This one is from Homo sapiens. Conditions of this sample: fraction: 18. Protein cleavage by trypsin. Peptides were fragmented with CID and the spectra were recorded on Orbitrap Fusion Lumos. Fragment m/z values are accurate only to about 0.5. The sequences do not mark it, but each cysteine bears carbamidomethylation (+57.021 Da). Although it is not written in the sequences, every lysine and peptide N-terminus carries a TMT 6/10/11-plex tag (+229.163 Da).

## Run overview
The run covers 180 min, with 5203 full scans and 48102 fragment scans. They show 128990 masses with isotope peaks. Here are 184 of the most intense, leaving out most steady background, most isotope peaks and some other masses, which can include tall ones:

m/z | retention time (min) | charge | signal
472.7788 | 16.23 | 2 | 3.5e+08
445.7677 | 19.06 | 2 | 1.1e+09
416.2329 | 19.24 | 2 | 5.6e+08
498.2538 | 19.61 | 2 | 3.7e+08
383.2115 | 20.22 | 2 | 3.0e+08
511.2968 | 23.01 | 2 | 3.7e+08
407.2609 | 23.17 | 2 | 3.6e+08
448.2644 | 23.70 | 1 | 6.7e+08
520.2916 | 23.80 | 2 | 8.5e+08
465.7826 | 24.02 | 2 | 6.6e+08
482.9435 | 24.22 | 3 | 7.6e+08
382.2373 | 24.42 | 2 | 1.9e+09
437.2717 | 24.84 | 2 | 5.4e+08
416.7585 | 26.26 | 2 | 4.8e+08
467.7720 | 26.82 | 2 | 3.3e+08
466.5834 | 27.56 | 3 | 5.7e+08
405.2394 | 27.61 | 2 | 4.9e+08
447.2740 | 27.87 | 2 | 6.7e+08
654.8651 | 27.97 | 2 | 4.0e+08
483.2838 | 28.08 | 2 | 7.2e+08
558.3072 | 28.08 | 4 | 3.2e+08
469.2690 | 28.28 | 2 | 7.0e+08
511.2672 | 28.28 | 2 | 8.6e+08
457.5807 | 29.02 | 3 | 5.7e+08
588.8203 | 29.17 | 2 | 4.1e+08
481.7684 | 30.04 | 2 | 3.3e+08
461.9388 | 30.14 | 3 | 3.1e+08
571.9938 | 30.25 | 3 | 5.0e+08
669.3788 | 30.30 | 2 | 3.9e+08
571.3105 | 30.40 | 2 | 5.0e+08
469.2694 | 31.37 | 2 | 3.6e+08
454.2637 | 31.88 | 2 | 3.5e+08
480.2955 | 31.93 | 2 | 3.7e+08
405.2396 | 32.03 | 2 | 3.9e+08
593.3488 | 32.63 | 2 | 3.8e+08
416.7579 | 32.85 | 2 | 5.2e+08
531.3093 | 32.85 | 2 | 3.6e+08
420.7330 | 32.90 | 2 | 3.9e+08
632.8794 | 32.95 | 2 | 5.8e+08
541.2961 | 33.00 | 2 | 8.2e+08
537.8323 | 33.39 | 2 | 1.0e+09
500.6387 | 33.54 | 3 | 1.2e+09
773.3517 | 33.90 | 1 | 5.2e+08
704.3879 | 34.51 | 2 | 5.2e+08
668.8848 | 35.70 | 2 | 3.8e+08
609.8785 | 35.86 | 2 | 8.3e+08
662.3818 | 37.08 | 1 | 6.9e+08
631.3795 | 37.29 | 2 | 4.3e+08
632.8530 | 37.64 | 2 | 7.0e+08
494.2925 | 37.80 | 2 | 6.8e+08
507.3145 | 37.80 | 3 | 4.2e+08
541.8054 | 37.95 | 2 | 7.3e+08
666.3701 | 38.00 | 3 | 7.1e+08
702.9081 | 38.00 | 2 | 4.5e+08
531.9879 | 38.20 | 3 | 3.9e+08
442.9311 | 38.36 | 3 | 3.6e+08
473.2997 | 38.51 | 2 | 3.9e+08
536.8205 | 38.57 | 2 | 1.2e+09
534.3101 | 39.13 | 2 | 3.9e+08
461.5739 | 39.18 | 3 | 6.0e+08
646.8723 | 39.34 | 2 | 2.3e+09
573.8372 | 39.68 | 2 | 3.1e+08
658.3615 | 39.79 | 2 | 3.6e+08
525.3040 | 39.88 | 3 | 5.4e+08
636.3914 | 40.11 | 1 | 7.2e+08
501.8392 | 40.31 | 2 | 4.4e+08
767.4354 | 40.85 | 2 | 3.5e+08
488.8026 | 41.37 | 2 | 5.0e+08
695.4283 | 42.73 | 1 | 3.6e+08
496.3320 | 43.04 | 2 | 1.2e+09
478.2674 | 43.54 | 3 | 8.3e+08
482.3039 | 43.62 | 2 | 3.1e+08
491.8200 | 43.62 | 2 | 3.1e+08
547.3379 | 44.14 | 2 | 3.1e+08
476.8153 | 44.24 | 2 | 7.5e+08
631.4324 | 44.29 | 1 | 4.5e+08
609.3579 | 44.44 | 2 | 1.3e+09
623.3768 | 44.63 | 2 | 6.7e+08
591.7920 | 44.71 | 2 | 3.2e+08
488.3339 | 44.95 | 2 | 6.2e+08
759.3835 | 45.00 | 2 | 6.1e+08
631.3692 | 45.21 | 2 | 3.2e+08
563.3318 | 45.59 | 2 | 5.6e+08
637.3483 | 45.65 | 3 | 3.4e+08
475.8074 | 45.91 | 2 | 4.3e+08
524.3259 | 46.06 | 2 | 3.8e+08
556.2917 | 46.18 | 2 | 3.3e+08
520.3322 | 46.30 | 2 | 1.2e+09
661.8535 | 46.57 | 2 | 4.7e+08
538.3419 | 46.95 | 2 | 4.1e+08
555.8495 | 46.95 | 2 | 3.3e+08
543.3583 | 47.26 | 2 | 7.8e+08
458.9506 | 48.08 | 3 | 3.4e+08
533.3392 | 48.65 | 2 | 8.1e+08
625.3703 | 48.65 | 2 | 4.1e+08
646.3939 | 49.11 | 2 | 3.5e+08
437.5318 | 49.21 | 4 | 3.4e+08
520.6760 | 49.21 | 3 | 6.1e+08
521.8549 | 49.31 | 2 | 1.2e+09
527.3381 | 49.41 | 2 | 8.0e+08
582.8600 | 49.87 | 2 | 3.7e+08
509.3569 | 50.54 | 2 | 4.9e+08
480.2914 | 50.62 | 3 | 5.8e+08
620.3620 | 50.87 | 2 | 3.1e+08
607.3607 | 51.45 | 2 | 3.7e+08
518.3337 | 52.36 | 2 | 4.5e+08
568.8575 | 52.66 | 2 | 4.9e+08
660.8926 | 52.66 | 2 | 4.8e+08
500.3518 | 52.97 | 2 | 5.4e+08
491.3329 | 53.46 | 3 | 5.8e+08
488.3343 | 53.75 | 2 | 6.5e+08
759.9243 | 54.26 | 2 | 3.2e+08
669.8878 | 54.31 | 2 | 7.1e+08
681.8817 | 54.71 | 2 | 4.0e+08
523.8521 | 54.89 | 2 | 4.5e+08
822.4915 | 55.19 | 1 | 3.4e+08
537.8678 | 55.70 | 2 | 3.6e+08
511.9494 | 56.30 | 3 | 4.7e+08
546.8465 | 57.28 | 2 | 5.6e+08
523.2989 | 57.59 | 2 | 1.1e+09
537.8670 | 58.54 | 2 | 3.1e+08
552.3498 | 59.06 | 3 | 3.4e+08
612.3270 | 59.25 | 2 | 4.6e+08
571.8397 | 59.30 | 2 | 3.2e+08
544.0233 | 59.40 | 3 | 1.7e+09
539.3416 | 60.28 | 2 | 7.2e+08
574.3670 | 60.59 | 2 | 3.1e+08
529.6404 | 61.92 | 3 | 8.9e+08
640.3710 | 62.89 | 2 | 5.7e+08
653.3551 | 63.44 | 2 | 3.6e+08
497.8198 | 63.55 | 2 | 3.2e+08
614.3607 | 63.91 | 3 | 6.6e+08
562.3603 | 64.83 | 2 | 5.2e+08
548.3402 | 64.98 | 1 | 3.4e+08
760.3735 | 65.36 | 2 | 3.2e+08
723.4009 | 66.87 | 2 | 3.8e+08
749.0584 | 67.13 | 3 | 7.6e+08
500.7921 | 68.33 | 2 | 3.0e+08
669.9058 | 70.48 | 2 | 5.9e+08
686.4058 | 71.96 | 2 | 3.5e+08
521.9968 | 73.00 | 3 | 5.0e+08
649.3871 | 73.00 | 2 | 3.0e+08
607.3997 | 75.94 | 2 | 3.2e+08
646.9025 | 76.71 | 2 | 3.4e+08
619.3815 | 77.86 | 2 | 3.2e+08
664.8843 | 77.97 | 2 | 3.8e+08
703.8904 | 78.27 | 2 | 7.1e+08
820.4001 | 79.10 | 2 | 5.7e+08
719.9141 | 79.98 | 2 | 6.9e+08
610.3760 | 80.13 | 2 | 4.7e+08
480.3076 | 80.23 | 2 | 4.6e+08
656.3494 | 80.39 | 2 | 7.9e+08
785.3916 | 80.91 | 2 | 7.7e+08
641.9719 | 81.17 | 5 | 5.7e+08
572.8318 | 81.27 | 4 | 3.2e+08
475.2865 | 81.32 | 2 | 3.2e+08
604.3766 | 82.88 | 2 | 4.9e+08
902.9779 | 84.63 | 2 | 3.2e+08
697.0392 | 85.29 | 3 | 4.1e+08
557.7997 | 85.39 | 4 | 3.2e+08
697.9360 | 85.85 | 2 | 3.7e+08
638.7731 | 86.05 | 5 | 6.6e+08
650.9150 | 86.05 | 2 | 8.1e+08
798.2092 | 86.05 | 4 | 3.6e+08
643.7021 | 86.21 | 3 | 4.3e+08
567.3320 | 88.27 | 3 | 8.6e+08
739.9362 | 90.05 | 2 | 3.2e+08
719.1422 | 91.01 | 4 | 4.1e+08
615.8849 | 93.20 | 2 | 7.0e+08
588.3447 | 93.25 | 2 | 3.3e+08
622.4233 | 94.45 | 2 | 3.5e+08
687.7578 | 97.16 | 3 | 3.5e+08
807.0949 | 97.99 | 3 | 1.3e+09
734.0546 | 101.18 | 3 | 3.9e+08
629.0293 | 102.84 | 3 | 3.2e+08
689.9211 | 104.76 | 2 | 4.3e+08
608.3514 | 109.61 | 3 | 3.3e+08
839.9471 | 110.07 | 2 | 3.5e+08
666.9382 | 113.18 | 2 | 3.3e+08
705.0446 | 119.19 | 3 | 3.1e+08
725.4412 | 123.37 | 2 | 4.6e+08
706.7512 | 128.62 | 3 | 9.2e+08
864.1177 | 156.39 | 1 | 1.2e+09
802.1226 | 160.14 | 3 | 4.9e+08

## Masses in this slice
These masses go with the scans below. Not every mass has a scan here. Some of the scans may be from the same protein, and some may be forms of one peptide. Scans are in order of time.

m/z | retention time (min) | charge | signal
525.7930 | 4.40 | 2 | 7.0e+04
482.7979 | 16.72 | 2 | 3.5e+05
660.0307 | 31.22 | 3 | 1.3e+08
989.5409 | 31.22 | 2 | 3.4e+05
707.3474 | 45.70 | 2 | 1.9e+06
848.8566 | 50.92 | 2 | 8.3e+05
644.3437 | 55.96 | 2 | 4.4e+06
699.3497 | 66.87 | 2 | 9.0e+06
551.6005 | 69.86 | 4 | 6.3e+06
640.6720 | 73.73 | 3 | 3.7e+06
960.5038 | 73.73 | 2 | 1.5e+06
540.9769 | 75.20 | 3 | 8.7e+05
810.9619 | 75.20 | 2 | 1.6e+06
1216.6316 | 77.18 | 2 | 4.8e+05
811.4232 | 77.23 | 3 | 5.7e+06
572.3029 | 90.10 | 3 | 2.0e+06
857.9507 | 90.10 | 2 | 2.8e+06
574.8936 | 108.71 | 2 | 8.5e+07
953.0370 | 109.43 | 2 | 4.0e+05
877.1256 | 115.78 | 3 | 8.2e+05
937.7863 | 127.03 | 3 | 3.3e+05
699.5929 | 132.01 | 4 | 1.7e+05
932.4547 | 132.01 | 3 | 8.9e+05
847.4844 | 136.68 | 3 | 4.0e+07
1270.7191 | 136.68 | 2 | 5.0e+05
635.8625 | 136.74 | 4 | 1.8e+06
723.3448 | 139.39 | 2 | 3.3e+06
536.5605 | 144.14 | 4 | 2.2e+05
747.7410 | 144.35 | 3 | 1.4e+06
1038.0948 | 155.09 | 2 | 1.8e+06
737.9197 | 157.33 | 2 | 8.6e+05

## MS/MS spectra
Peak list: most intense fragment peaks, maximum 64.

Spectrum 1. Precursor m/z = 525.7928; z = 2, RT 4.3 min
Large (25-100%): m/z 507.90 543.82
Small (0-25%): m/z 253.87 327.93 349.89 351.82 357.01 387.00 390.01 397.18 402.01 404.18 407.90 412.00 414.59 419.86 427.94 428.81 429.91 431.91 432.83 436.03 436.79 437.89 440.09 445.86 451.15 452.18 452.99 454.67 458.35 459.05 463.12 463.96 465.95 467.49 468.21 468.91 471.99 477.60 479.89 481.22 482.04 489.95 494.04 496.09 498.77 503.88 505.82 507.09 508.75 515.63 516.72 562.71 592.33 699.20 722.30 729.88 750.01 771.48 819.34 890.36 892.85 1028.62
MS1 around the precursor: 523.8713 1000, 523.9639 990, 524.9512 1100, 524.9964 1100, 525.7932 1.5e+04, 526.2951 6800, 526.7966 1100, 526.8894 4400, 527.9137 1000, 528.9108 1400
Peak identities: -
Peptide call: none found

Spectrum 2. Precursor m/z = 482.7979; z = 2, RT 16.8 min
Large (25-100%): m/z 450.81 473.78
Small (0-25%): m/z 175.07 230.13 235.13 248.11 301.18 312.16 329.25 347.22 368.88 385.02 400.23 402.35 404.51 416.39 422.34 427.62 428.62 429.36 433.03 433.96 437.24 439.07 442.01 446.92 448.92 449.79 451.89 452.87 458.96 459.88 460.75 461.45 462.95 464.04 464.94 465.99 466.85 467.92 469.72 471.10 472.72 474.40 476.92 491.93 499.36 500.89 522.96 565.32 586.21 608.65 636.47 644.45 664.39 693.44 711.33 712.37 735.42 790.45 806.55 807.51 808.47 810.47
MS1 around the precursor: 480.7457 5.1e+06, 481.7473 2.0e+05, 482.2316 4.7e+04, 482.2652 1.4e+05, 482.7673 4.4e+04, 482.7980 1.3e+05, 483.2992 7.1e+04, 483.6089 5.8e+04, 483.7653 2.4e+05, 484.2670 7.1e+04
Peak identities: 329.25 is y3 +GPR; 565.32 is y5 +VH; 664.39 is y6 +V; 301.18 is b1 +A; 400.23 is b2 +V; 499.36 is b3 +V; 636.47 is b4 +H; 693.44 is b5 +G; 473.78 is precursor-H2O²⁺
Peptide call: AVVHGPR (98%)
From: Krueppel-like factor 13 (KLF13, Q9Y2Y9)

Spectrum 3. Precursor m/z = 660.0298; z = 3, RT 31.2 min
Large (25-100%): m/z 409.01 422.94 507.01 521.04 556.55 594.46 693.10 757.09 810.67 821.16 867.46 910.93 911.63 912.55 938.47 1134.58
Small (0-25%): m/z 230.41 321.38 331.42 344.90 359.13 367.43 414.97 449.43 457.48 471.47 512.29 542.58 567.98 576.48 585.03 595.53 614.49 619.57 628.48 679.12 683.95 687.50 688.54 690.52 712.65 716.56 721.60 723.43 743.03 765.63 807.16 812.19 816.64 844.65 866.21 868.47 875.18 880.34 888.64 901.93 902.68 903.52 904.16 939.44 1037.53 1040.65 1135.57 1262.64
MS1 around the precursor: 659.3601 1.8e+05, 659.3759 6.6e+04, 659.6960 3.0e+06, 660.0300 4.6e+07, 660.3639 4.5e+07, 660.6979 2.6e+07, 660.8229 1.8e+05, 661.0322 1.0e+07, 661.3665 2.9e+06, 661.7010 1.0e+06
Peak identities: 594.46 is y5; 723.43 is y6 +E; 867.46 is y8 +GS; 938.47 is y9 +A; 1037.53 is y10 +V; 1134.58 is y11 +P; 567.98 is y11²⁺; 1262.64 is y12 +Q; 810.67 is y13²⁺ +K; 716.56 is b2 +EK; 844.65 is b3 +Q; 422.94 is b3²⁺; 471.47 is b4²⁺ +P; 1040.65 is b5 +V; 521.04 is b5²⁺; 556.55 is b6²⁺ +A; 585.03 is b7²⁺ +G; 628.48 is b8²⁺ +S; 693.10 is b9²⁺ +E; 721.60 is b10²⁺ +G; 757.09 is b11²⁺ +A; 821.16 is b12²⁺ +Q; 902.68 is b13²⁺ +Y; 683.95 is b9-H2O²⁺; 331.42 is a1; 816.64 is a3; 359.13 is b1 or b2²⁺; 595.53 is y5+i; 868.47 is y8+i; 939.44 is y9+i; 1135.57 is y11+i
Peptide call: EKQPVAGSEGAQYR (99%)
From: Testin (TES, Q9UGI8)

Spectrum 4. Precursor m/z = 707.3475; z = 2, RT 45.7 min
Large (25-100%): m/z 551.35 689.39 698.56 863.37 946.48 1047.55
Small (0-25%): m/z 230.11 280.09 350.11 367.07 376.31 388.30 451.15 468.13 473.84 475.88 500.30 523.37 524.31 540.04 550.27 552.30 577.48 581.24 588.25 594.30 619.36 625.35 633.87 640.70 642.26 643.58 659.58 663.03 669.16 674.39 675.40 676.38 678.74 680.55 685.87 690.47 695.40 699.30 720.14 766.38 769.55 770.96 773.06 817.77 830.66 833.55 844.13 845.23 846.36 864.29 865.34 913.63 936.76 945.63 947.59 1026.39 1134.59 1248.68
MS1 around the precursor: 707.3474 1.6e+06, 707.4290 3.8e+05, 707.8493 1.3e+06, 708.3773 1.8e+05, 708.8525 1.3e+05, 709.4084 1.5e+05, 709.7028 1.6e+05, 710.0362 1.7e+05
Peak identities: 280.09 is y2 +NM(+15.99); 367.07 is y3 +S; 468.13 is y4 +T; 581.24 is y5 +I; 766.38 is y7 +GQ; 863.37 is y8 +P; 1026.39 is y9 +Y; 388.30 is b2 +SA; 551.35 is b3 +Y; 833.55 is b6 +PGQ; 946.48 is b7 +I; 1047.55 is b8 +T; 1134.59 is b9 +S; 1248.68 is b10 +N; 350.11 is y3-NH3; 451.15 is y4-NH3; 846.36 is y8-NH3; 523.37 is a3; 698.56 is precursor-H2O²⁺; 552.30 is b3+i; 864.29 is y8+i; 947.59 is b7+i
Peptide call: SAYPGQITSNM(+15.99) (99%)
From: Serine protease 1 (PRSS1, P00760, Bos taurus), a common contaminant

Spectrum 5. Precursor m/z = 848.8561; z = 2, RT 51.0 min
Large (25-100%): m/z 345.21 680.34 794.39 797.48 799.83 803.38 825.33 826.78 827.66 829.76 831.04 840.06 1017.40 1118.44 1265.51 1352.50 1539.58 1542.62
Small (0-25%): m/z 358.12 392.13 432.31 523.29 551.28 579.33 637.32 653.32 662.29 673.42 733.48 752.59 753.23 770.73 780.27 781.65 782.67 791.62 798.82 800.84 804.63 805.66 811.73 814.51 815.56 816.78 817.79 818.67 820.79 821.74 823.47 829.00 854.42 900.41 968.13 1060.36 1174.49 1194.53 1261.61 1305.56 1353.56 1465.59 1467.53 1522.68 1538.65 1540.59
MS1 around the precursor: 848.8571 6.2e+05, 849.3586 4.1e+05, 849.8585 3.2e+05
Peak identities: 392.13 is y3 +CGR; 523.29 is y4 +M; 637.32 is y5 +N; 797.48 is y6 +C; 854.42 is y7 +G; 1017.40 is y8 +Y; 1118.44 is y9 +T; 1265.51 is y10 +F; 1352.50 is y11 +S; 345.21 is b1 +D; 432.31 is b2 +S; 579.33 is b3 +F; 680.34 is b4 +T; 900.41 is b6 +YG; 1060.36 is b7 +C; 1174.49 is b8 +N; 1305.56 is b9 +M; 1465.59 is b10 +C; 1522.68 is b11 +G; 780.27 is y6-NH3; 662.29 is b4-H2O; 825.33 is b5-H2O; 551.28 is a3; 840.06 is precursor-H2O²⁺; 1353.56 is y11+i
Peptide call: DSFTYGCNMCGR (99%)
From: Zinc finger protein 217 (ZNF217, O75362)

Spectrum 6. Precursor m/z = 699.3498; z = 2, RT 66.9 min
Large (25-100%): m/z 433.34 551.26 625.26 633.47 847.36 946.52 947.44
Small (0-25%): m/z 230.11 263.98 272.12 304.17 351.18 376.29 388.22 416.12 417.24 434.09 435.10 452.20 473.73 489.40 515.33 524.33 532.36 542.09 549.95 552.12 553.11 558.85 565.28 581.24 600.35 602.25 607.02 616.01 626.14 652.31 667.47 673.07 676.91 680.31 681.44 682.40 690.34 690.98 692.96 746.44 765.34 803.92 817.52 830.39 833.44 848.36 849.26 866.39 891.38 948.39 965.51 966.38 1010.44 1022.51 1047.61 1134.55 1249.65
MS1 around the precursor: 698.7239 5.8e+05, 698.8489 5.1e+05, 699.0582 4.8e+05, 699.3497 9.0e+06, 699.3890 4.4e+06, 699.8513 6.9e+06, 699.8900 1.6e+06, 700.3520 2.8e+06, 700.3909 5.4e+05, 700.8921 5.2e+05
Compared with scan 4, this peptide measures about 16.00 Da lighter. The peaks in common include that scan's b2, b3, b6, b7, b8 and b9. Shifted by that mass: scan 4's y2 to 263.98, y3 to 351.18, y4 to 452.20, y5 to 565.28, y8 to 847.36.
Peak identities: 263.98 is y2 +NM; 351.18 is y3 +S; 452.20 is y4 +T; 565.28 is y5 +I; 847.36 is y8 +PGQ; 1010.44 is y9 +Y; 388.22 is b2 +SA; 551.26 is b3 +Y; 833.44 is b6 +PGQ; 946.52 is b7 +I; 1047.61 is b8 +T; 1134.55 is b9 +S; 434.09 is y4-H2O; 830.39 is y8-NH3; 690.34 is precursor-H2O²⁺; 552.12 is b3+i; 848.36 is y8+i
Peptide call: SAYPGQITSNM (99%)
From: Serine protease 1 (PRSS1, P00760, Bos taurus), a common contaminant

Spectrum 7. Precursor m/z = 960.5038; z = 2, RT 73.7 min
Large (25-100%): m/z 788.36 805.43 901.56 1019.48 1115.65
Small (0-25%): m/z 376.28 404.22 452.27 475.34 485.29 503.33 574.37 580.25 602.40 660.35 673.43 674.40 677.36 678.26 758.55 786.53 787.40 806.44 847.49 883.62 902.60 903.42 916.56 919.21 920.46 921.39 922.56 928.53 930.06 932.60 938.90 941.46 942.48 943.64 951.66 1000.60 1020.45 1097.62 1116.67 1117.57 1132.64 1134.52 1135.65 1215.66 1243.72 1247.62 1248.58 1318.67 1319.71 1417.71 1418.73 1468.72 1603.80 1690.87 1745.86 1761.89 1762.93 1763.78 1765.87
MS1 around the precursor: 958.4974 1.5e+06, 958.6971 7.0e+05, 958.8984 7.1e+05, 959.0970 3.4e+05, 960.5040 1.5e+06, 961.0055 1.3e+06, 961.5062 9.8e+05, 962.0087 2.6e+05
Peak identities: 452.27 is y3 +NYR; 580.25 is y5 +GA; 677.36 is y6 +P; 805.43 is y7 +Q; 920.46 is y8 +D; 1019.48 is y9 +V; 1134.52 is y10 +D; 1247.62 is y11 +L; 1318.67 is y12 +A; 1417.71 is y13 +V; 1603.80 is y15 +SV; 404.22 is b2 +SS; 503.33 is b3 +V; 602.40 is b4 +V; 673.43 is b5 +A; 786.53 is b6 +L; 901.56 is b7 +D; 1000.60 is b8 +V; 1115.65 is b9 +D; 1243.72 is b10 +Q; 1468.72 is b13 +PGA; 1745.86 is b15 +NY; 660.35 is y6-NH3; 788.36 is y7-NH3; 485.29 is b3-H2O; 883.62 is b7-H2O; 1097.62 is b9-H2O; 376.28 is a2; 475.34 is a3; 574.37 is a4; 758.55 is a6; 1215.66 is a10; 951.66 is precursor-H2O²⁺; 674.40 is b5+i; 678.26 is y6+i; 806.44 is y7+i; 902.60 is b7+i; 921.39 is y8+i; 1020.45 is y9+i; 1116.67 is b9+i; 1135.65 is y10+i; 1248.58 is y11+i; 1319.71 is y12+i; 1418.73 is y13+i
Peptide call: SSVVALDVDQPGANYR (99%)
From: Zinc finger protein 217 (ZNF217, O75362)

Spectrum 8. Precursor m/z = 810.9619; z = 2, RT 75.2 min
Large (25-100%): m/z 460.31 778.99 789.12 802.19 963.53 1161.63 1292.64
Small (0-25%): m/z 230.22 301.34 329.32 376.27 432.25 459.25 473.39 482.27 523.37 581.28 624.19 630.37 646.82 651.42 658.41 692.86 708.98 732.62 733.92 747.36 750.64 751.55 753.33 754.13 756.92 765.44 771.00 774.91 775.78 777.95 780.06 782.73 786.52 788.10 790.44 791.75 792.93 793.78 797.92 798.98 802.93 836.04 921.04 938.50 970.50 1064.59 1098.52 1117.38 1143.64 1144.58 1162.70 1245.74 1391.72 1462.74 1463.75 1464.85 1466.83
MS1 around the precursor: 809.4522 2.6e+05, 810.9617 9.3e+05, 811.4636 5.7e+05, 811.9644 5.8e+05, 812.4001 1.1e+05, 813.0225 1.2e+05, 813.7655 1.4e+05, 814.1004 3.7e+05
Peak identities: 376.27 is y1 +K; 523.37 is y2 +F; 651.42 is y3 +Q; 765.44 is y4 +N; 963.53 is y6 +PT; 482.27 is y6²⁺; 1064.59 is y7 +T; 1161.63 is y8 +P; 581.28 is y8²⁺; 1292.64 is y9 +M; 646.82 is y9²⁺; 329.32 is b1 +V; 460.31 is b2 +M; 658.41 is b4 +PT; 970.50 is b7 +PTN; 1098.52 is b8 +Q; 1245.74 is b9 +F; 747.36 is y4-H2O; 1143.64 is y8-H2O; 301.34 is a1; 432.25 is a2; 630.37 is a4; 802.19 is precursor-H2O²⁺; 1162.70 is y8+i
Peptide call: VMPTPTNQFK (99%)
From: G2 and S phase-expressed protein 1 (GTSE1, Q9NYZ3)

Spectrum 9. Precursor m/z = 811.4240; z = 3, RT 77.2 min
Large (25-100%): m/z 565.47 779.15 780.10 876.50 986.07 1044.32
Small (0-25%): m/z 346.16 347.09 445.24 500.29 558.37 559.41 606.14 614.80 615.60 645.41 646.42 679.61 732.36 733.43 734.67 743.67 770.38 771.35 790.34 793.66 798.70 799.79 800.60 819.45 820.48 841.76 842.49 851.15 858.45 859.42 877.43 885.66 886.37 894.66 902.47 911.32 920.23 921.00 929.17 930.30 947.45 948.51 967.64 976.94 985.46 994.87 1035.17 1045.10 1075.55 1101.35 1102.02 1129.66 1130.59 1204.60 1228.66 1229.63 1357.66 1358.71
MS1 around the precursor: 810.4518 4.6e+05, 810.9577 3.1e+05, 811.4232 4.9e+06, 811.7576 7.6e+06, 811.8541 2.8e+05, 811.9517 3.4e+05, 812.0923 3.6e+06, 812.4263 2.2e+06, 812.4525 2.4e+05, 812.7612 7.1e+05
Peak identities: 346.16 is y3 +NGR; 445.24 is y4 +V; 558.37 is y5 +L; 732.36 is y7 +SS; 819.45 is y8 +S; 876.50 is y9 +G; 947.45 is y10 +A; 1075.55 is y11 +Q; 1204.60 is y12 +E; 902.47 is b6; 1129.66 is b8 +NL; 565.47 is b8²⁺; 1228.66 is b9 +V; 1357.66 is b10 +E; 679.61 is b10²⁺; 743.67 is b11²⁺ +Q; 779.15 is b12²⁺ +A; 851.15 is b14²⁺ +GS; 1044.32 is b18²⁺; 1101.35 is b19²⁺ +N; 858.45 is y9-H2O; 859.42 is y9-NH3; 929.17 is b16-H2O²⁺; 985.46 is b17-H2O²⁺; 1035.17 is b18-H2O²⁺; 645.41 is y6 or b4; 885.66 is b15-H2O²⁺ or y17-H2O²⁺; 559.41 is y5+i; 733.43 is y7+i; 820.48 is y8+i; 877.43 is y9+i; 948.51 is y10+i; 1130.59 is b8+i; 1229.63 is b9+i; 1358.71 is b10+i
Peptide call: SSLQQENLVEQAGSSSLVNGR (99%)
From: MICAL-like protein 1 (MICALL1, Q8N3F8)

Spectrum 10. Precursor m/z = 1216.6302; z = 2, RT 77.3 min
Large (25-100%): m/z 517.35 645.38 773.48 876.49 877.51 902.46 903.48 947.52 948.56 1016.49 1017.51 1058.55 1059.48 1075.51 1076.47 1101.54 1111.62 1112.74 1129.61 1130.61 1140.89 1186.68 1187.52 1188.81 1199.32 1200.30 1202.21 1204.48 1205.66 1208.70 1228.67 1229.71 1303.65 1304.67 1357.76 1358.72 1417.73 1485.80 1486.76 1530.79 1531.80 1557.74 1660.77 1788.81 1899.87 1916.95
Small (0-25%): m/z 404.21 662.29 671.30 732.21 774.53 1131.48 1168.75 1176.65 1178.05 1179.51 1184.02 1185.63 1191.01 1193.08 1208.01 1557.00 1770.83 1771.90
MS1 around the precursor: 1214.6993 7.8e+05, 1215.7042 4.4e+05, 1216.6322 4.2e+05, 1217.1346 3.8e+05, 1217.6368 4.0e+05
Same neutral mass as scan 9, at another charge and at about the same time. The peaks in common include scan 9's b8, b9, b10, y7, y9, y10, y11 and y12.
Peak identities: 732.21 is y7; 876.49 is y9 +GS; 947.52 is y10 +A; 1075.51 is y11 +Q; 1204.48 is y12 +E; 1303.65 is y13 +V; 1530.79 is y15 +NL; 404.21 is b2 +SS; 517.35 is b3 +L; 773.48 is b5 +QQ; 902.46 is b6 +E; 1016.49 is b7 +N; 1129.61 is b8 +L; 1228.67 is b9 +V; 1357.76 is b10 +E; 1485.80 is b11 +Q; 1557.00 is b12 +A; 1111.62 is b8-H2O; 645.38 is y6 or b4; 1058.55 is y20²⁺ or y11-NH3; 1770.83 is b15-NH3 or y17-NH3; 774.53 is b5+i; 877.51 is y9+i; 903.48 is b6+i; 1205.66 is y12+i; 1229.71 is b9+i; 1358.72 is b10+i
Peptide call: SSLQQENLVEQAGSSSLVNGR (99%)
From: MICAL-like protein 1 (MICALL1, Q8N3F8)

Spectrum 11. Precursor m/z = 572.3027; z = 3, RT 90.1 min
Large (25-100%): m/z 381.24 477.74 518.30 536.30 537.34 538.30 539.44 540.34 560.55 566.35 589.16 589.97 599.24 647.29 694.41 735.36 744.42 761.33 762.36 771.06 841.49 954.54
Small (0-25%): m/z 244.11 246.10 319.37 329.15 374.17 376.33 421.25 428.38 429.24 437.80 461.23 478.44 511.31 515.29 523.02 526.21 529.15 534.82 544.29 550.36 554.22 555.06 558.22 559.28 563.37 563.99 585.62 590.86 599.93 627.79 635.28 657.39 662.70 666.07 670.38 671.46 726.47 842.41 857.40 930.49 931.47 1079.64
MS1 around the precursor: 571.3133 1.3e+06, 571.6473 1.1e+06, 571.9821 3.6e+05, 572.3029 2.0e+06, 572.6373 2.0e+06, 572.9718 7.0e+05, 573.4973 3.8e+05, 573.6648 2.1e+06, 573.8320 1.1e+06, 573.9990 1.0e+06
Peak identities: 246.10 is y2 +AR; 374.17 is y3 +Q; 461.23 is y4 +S; 518.30 is y5 +G; 647.29 is y6 +E; 761.33 is y7 +N; 381.24 is y7²⁺; 437.80 is y8²⁺ +L; 511.31 is y9²⁺ +F; 694.41 is b4; 841.49 is b5 +F; 954.54 is b6 +L; 477.74 is b6²⁺; 534.82 is b7²⁺ +N; 599.24 is b8²⁺ +E; 671.46 is b10²⁺ +GS; 735.36 is b11²⁺ +Q; 771.06 is b12²⁺ +A; 857.40 is y8-NH3; 726.47 is b11-H2O²⁺; 566.35 is precursor-H2O³⁺; 762.36 is y7+i; 842.41 is b5+i
Peptide call: ITSYFLNEGSQAR (99%)
From: Ribonuclease H2 subunit A (RNASEH2A, O75792)

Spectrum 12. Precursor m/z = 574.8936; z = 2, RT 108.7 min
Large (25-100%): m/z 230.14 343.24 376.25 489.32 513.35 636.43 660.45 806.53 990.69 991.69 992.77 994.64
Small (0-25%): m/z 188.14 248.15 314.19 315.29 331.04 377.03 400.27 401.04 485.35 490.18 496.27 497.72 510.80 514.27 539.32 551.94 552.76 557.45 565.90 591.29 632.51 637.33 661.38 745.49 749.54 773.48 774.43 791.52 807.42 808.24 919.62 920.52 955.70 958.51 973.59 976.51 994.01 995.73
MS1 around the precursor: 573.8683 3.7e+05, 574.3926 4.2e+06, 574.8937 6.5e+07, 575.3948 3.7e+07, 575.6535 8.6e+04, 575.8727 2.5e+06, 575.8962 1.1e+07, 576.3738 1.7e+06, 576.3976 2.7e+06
Peak identities: -
Peptide call: none found

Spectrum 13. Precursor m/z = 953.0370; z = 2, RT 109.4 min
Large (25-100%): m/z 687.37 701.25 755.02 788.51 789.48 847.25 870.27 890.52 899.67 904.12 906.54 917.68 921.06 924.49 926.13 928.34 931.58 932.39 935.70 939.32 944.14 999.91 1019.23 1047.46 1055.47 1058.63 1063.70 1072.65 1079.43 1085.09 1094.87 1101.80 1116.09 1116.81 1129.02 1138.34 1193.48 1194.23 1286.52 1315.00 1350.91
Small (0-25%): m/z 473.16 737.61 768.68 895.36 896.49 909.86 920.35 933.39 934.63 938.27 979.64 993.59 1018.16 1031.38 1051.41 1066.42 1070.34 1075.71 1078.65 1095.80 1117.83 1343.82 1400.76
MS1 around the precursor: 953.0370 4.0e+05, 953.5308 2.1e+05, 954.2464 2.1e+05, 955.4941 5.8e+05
Peak identities: 890.52 is y5; 1116.81 is y7 +LL; 1400.76 is y10 +GQV; 701.25 is y10²⁺; 1343.82 is y9 or b10; 944.14 is precursor-H2O²⁺; 1117.83 is y7+i
Peptide call: CDGQVLLTQVWK (90%)
From: FERM, ARHGEF and pleckstrin domain-containing protein 2 (FARP2, O94887)

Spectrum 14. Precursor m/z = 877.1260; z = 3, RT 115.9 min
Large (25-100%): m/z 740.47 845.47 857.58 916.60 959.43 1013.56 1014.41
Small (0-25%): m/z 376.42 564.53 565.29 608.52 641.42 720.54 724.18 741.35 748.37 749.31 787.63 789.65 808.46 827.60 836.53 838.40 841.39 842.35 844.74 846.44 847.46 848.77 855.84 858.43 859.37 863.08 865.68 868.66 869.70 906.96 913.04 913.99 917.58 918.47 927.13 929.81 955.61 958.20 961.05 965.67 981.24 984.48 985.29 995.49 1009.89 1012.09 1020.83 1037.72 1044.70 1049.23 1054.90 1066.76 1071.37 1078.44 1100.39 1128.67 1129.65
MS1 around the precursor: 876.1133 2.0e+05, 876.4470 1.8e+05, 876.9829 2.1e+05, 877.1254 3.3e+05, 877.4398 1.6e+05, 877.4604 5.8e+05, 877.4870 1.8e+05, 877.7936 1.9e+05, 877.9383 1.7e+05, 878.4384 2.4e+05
Peak identities: 748.37 is y5; 847.46 is y6 +V; 1128.67 is y9 +PLA; 608.52 is y10²⁺ +S; 857.58 is y15²⁺; 906.96 is y16²⁺ +V; 955.61 is y17²⁺ +P; 720.54 is b4; 916.60 is b6 +PV; 1066.76 is b18²⁺; 641.42 is b10-H2O²⁺; 1013.56 is b7 or y8-H2O; 749.31 is y5+i; 917.58 is b6+i
Peptide call: LITYPVPGNDDSPLAVHLYCR (99%)
From: Small ribosomal subunit protein uS2m (MRPS2, Q9Y399)

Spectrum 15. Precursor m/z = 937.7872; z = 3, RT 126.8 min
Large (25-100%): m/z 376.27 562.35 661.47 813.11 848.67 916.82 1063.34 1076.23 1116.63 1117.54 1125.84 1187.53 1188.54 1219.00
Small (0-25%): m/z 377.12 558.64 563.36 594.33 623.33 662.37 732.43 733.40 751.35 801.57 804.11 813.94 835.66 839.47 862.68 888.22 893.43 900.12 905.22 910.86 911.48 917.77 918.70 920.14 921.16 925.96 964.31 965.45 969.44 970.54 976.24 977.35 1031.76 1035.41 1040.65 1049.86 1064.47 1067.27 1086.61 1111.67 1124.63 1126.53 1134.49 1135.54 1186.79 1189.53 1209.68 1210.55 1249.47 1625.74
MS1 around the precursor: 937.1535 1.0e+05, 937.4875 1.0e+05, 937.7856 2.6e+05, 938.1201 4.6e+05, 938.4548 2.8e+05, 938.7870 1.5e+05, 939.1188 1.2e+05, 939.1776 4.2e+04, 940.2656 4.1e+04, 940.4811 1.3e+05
Peak identities: 376.27 is y1 +K; 562.35 is y2 +W; 661.47 is y3 +V; 732.43 is y4 +A; 1210.55 is y8; 813.11 is y12²⁺; 848.67 is y13²⁺ +A; 623.33 is b3 +FM(+15.99)V; 751.35 is b4 +Q; 969.44 is b6 +SM; 1187.53 is b8 +FA; 594.33 is b8²⁺; 801.57 is b12²⁺; 1040.65 is b16²⁺; 1076.23 is b17²⁺ +A; 1125.84 is b18²⁺ +V; 1219.00 is b19²⁺ +W; 804.11 is y12-H2O²⁺; 839.47 is y13-H2O²⁺; 893.43 is b14-H2O²⁺; 1116.63 is b18-H2O²⁺ or b7; 563.36 is y2+i; 662.37 is y3+i; 970.54 is b6+i; 1188.54 is b8+i
Peptide call: FM(+15.99)VQSMFAPTDTSDM(+15.99)EAVWK (95%)
From: Vesicle-associated membrane protein-associated protein B/C (VAPB, O95292)

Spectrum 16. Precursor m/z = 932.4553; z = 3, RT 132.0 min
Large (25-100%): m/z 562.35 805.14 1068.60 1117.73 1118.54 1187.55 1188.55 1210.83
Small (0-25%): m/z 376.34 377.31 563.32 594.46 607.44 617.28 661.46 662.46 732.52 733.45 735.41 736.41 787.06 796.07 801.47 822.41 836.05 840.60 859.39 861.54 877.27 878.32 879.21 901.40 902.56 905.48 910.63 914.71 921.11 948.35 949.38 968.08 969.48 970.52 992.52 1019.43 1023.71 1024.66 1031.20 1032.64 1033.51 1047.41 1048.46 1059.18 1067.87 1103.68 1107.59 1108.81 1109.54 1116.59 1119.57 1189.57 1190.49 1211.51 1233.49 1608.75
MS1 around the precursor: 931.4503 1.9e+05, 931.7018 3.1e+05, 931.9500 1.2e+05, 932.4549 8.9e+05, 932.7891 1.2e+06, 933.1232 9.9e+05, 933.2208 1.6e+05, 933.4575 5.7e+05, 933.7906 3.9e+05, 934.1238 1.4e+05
Against scan 15, the neutral mass is about 16.00 Da lighter. Recurring here: that scan's b6, b8, b12²⁺, y1, y2, y3 and y4. Moved by the same mass, divided by the ion's charge: that scan's b3 to 607.44, b4 to 735.41, b16²⁺ to 1032.64, b17²⁺ to 1067.87, b18²⁺ to 1117.73.
Peak identities: 376.34 is y1 +K; 562.35 is y2 +W; 661.46 is y3 +V; 732.52 is y4 +A; 861.54 is y5 +E; 992.52 is y6 +M; 1107.59 is y7 +D; 1608.75 is y12; 805.14 is y12²⁺; 840.60 is y13²⁺ +A; 1031.20 is y16²⁺ +SM(+15.99)F; 377.31 is b1 +F; 607.44 is b3 +MV; 735.41 is b4 +Q; 822.41 is b5 +S; 969.48 is b6 +M(+15.99); 1116.59 is b7 +F; 1187.55 is b8 +A; 801.47 is b12²⁺; 902.56 is b14²⁺ +SD; 968.08 is b15²⁺ +M; 1032.64 is b16²⁺ +E; 1067.87 is b17²⁺ +A; 1117.73 is b18²⁺ +V; 1210.83 is b19²⁺ +W; 836.05 is b13-H2O²⁺; 1059.18 is b17-H2O²⁺; 563.32 is y2+i; 662.46 is y3+i; 733.45 is y4+i; 736.41 is b4+i; 970.52 is b6+i; 1188.55 is b8+i
Peptide call: FMVQSM(+15.99)FAPTDTSDMEAVWK (99%)
From: Vesicle-associated membrane protein-associated protein B/C (VAPB, O95292)

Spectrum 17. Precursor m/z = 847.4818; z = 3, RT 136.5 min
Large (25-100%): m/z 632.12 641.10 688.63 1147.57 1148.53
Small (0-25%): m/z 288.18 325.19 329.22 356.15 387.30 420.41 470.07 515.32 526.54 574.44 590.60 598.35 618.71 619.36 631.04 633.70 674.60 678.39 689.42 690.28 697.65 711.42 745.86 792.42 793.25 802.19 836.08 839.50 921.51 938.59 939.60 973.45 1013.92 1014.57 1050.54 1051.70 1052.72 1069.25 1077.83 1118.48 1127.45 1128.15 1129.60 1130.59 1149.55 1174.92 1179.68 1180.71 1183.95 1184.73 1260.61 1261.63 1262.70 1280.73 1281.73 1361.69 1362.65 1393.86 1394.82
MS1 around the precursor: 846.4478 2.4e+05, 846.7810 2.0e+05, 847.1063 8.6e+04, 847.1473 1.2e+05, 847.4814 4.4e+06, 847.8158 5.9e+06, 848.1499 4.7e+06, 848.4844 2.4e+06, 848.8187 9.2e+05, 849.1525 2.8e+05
Peak identities: 288.18 is y2 +LR; 387.30 is y3 +V; 515.32 is y4 +Q; 1147.57 is y9; 574.44 is y9²⁺; 1260.61 is y10 +L; 631.04 is y10²⁺; 1361.69 is y11 +T; 839.50 is b6; 938.59 is b7 +V; 470.07 is b7²⁺; 1051.70 is b8 +L; 526.54 is b8²⁺; 1280.73 is b10 +QT; 641.10 is b10²⁺; 1393.86 is b11 +L; 697.65 is b11²⁺; 1077.83 is b17²⁺; 1127.45 is b18²⁺ +V; 1183.95 is b19²⁺ +L; 1130.59 is y9-NH3; 632.12 is b10-H2O²⁺; 688.63 is b11-H2O²⁺; 939.60 is b7+i; 1052.72 is b8+i; 1148.53 is y9+i; 1261.63 is y10+i; 1281.73 is b10+i; 1362.65 is y11+i; 1394.82 is b11+i
Peptide call: VPATLQVLQTLPEENYQVLR (99%)
From: Rho GTPase-activating protein 1 (ARHGAP1, Q07960)

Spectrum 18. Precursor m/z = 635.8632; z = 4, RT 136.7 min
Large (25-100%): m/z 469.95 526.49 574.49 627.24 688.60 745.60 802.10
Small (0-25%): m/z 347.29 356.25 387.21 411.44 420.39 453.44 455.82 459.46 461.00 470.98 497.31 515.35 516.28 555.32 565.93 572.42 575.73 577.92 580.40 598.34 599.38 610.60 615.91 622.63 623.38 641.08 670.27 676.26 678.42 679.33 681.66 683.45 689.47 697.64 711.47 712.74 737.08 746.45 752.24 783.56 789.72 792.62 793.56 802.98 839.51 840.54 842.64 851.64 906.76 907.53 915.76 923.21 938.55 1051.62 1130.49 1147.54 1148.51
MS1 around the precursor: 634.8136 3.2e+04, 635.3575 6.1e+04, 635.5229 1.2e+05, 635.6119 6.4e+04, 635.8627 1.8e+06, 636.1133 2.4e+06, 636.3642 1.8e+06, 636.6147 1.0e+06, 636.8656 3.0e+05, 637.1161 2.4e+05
Same neutral mass as scan 17, at another charge and at about the same time. Recurring here: scan 17's b8, b8²⁺, b10²⁺, b11²⁺, y3, y4, y9 and y9²⁺.
Peak identities: 387.21 is y3 +VLR; 515.35 is y4 +Q; 678.42 is y5 +Y; 1147.54 is y9; 574.49 is y9²⁺; 681.66 is y11²⁺ +TL; 745.60 is y12²⁺ +Q; 802.10 is y13²⁺ +L; 851.64 is y14²⁺ +V; 915.76 is y15²⁺ +Q; 598.34 is b4; 711.47 is b5 +L; 356.25 is b5²⁺; 839.51 is b6 +Q; 420.39 is b6²⁺; 938.55 is b7 +V; 469.95 is b7²⁺; 1051.62 is b8 +L; 526.49 is b8²⁺; 641.08 is b10²⁺ +QT; 697.64 is b11²⁺ +L; 1130.49 is y9-NH3; 580.40 is b4-H2O; 688.60 is b11-H2O²⁺; 923.21 is b15-H2O²⁺; 683.45 is a5; 516.28 is y4+i; 599.38 is b4+i; 679.33 is y5+i; 840.54 is b6+i; 1148.51 is y9+i
Peptide call: VPATLQVLQTLPEENYQVLR (99%)
From: Rho GTPase-activating protein 1 (ARHGAP1, Q07960)

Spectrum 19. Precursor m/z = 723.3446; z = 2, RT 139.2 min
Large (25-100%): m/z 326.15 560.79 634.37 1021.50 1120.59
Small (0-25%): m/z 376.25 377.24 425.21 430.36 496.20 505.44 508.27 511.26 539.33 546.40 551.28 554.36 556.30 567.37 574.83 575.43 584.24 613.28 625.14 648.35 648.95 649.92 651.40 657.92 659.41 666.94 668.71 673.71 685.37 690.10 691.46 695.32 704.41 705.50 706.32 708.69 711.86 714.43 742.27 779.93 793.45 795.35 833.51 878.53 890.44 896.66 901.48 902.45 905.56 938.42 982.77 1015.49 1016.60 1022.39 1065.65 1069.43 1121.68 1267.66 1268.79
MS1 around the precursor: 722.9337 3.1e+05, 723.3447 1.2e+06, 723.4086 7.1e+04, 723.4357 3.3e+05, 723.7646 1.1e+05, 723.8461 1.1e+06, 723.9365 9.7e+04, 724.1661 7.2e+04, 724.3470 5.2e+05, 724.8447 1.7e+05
Peak identities: 326.15 is y2 +FC; 425.21 is y3 +V; 613.28 is y5 +GM; 742.27 is y6 +E; 938.42 is y8 +PV; 508.27 is b2 +FM; 704.41 is b4 +PV; 833.51 is b5 +E; 890.44 is b6 +G; 1021.50 is b7 +M; 1120.59 is b8 +V; 1267.66 is b9 +F; 714.43 is precursor-H2O²⁺; 705.50 is b4+i; 1022.39 is b7+i; 1121.68 is b8+i; 1268.79 is b9+i
Peptide call: FMPVEGMVFC (99%)
From: Testin (TES, Q9UGI8)

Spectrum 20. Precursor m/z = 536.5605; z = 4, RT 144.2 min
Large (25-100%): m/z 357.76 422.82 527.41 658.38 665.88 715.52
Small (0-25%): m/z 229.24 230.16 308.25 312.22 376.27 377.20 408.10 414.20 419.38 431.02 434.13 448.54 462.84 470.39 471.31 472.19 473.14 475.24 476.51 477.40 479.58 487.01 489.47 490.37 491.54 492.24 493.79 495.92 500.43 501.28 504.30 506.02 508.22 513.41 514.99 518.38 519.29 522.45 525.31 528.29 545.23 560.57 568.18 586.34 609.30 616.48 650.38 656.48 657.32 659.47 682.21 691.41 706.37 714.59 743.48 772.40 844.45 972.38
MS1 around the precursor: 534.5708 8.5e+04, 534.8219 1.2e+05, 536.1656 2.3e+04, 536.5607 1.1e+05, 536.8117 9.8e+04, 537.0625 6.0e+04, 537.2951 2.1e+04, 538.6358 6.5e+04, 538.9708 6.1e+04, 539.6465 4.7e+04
Peak identities: 376.27 is y1 +K; 422.82 is b5²⁺ or y5²⁺; 650.38 is y9²⁺ or b9²⁺; 715.52 is y4 or b4; 377.20 is y1+i
Peptide call: LRESERVTVETHTK (95%)
From: Titin (TTN, Q8WZ42)

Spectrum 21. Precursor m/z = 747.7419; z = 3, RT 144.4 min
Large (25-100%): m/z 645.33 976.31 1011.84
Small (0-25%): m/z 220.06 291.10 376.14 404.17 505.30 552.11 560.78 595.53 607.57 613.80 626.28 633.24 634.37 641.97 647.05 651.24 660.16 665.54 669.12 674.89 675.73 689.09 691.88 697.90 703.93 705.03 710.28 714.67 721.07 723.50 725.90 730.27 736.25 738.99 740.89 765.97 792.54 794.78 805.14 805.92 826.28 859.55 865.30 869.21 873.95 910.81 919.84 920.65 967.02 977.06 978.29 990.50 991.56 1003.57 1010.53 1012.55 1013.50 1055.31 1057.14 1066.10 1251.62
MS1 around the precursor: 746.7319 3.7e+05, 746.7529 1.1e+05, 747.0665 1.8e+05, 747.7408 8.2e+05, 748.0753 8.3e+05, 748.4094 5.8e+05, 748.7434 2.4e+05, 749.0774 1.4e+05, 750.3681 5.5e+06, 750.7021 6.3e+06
Peak identities: 291.10 is y3 +ASN; 404.17 is y4 +I; 633.24 is y6 +QT; 990.50 is y7 +K; 645.33 is y9²⁺ +WI; 689.09 is y10²⁺ +S; 865.30 is b5; 1251.62 is b8 +SWI; 626.28 is b8²⁺; 805.14 is b9²⁺ +K; 869.21 is b10²⁺ +Q; 919.84 is b11²⁺ +T; 976.31 is b12²⁺ +I; 1011.84 is b13²⁺ +A; 1055.31 is b14²⁺ +S; 560.78 is b7-H2O²⁺; 991.56 is y7+i
Peptide call: VCNYVSWIKQTIASN (99%)
From: Serine protease 1 (PRSS1, P00760, Bos taurus), a common contaminant

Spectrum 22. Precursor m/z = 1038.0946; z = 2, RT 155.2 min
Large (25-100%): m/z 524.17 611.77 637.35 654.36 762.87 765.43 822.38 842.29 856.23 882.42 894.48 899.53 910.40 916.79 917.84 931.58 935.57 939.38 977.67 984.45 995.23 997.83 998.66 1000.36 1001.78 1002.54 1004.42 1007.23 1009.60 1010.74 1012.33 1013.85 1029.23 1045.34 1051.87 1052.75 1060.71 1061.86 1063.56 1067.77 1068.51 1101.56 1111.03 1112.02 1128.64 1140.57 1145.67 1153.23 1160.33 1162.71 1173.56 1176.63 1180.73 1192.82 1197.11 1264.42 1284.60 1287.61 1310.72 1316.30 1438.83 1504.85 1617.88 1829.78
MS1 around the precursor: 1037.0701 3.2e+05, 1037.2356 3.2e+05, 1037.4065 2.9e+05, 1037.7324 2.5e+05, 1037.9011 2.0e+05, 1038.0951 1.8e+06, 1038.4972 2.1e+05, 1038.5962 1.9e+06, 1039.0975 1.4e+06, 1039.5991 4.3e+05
Peak identities: 899.53 is y8; 1140.57 is y10 +QL; 1310.72 is y12 +GI; 1438.83 is y13 +Q; 524.17 is b2 +FF; 637.35 is b3 +L; 765.43 is b4 +Q; 822.38 is b5 +G; 935.57 is b6 +I; 1063.56 is b7 +Q; 1176.63 is b8 +L; 1504.85 is b11 +NTI; 1617.88 is b12 +L; 1029.23 is precursor-H2O²⁺
Peptide call: FFLQGIQLNTILPDAR (99%)
From: Lysosome-associated membrane glycoprotein 1 (LAMP1, P11279)

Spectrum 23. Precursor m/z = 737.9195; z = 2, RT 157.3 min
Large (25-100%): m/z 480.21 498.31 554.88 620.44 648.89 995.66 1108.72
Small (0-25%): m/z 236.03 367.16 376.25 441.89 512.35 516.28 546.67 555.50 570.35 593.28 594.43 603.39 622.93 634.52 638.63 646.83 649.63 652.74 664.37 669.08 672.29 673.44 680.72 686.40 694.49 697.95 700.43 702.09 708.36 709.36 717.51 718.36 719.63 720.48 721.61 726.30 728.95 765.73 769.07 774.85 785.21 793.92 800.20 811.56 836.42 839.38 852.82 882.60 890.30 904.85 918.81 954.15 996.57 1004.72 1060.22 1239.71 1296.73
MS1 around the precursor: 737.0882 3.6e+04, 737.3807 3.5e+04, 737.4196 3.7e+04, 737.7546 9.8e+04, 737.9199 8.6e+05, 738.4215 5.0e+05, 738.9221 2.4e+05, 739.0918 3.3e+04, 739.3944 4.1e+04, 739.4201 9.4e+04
Peak identities: 236.03 is y2 +GC; 367.16 is y3 +M; 480.21 is y4 +L; 593.28 is y5 +I; 664.37 is y6 +A; 570.35 is b3 +IVQ; 811.56 is b5 +QI; 882.60 is b6 +A; 995.66 is b7 +I; 1108.72 is b8 +L; 1239.71 is b9 +M; 1296.73 is b10 +G; 728.95 is precursor-H2O²⁺; 594.43 is y5+i; 996.57 is b7+i
Peptide call: IVQQIAILMGC (99%)
From: Splicing factor 3B subunit 1 (SF3B1, O75533)

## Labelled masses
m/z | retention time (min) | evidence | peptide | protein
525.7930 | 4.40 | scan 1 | unknown | -
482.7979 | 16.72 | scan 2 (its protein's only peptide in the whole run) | AVVHGPR | KLF13 (rests on one peptide)
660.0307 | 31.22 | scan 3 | EKQPVAGSEGAQYR | TES
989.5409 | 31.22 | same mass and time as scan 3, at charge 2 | EKQPVAGSEGAQYR | TES
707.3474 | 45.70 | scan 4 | SAYPGQITSNM(+15.99) | PRSS1 of Bos taurus, a contaminant
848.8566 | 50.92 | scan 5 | DSFTYGCNMCGR | ZNF217
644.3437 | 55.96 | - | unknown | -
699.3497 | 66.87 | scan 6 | SAYPGQITSNM | PRSS1 of Bos taurus, a contaminant
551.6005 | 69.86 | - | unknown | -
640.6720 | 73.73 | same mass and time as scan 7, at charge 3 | SSVVALDVDQPGANYR | ZNF217
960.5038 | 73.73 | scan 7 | SSVVALDVDQPGANYR | ZNF217
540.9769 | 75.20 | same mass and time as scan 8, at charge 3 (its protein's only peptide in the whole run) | VMPTPTNQFK | GTSE1 (rests on one peptide)
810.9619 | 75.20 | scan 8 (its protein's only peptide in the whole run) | VMPTPTNQFK | GTSE1 (rests on one peptide)
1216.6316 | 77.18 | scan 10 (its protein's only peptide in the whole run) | SSLQQENLVEQAGSSSLVNGR | MICALL1 (rests on one peptide)
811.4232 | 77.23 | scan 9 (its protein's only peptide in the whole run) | SSLQQENLVEQAGSSSLVNGR | MICALL1 (rests on one peptide)
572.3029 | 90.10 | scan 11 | ITSYFLNEGSQAR | RNASEH2A
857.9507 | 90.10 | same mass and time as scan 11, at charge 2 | ITSYFLNEGSQAR | RNASEH2A
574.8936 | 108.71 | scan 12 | unknown | -
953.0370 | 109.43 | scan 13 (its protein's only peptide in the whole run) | CDGQVLLTQVWK | FARP2 (rests on one peptide)
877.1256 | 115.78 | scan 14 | LITYPVPGNDDSPLAVHLYCR | MRPS2
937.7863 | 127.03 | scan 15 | FM(+15.99)VQSMFAPTDTSDM(+15.99)EAVWK | VAPB
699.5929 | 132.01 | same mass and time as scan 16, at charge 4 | FMVQSM(+15.99)FAPTDTSDMEAVWK | VAPB
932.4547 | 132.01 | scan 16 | FMVQSM(+15.99)FAPTDTSDMEAVWK | VAPB
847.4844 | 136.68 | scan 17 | VPATLQVLQTLPEENYQVLR | ARHGAP1
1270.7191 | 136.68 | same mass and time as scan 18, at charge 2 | VPATLQVLQTLPEENYQVLR | ARHGAP1
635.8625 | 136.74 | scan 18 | VPATLQVLQTLPEENYQVLR | ARHGAP1
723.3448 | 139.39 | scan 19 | FMPVEGMVFC | TES
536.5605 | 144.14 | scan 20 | LRESERVTVETHTK | TTN
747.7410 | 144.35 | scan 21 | VCNYVSWIKQTIASN | PRSS1 of Bos taurus, a contaminant
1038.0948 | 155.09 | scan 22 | FFLQGIQLNTILPDAR | LAMP1
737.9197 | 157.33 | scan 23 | IVQQIAILMGC | SF3B1

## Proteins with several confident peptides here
- Scans 3 and 19: 2 peptides of Testin (TES, Q9UGI8). These scans cover residues 133-146 and 403-412 of its 421 residues.
- Scans 4, 6 and 21: 2 peptides of Serine protease 1 (PRSS1, P00760, Bos taurus), a common contaminant. These scans cover residues 173-183 and 232-246 of its 246 residues.
- Scans 5 and 7: 2 peptides of Zinc finger protein 217 (ZNF217, O75362). These scans cover residues 152-163 and 922-937 of its 1048 residues.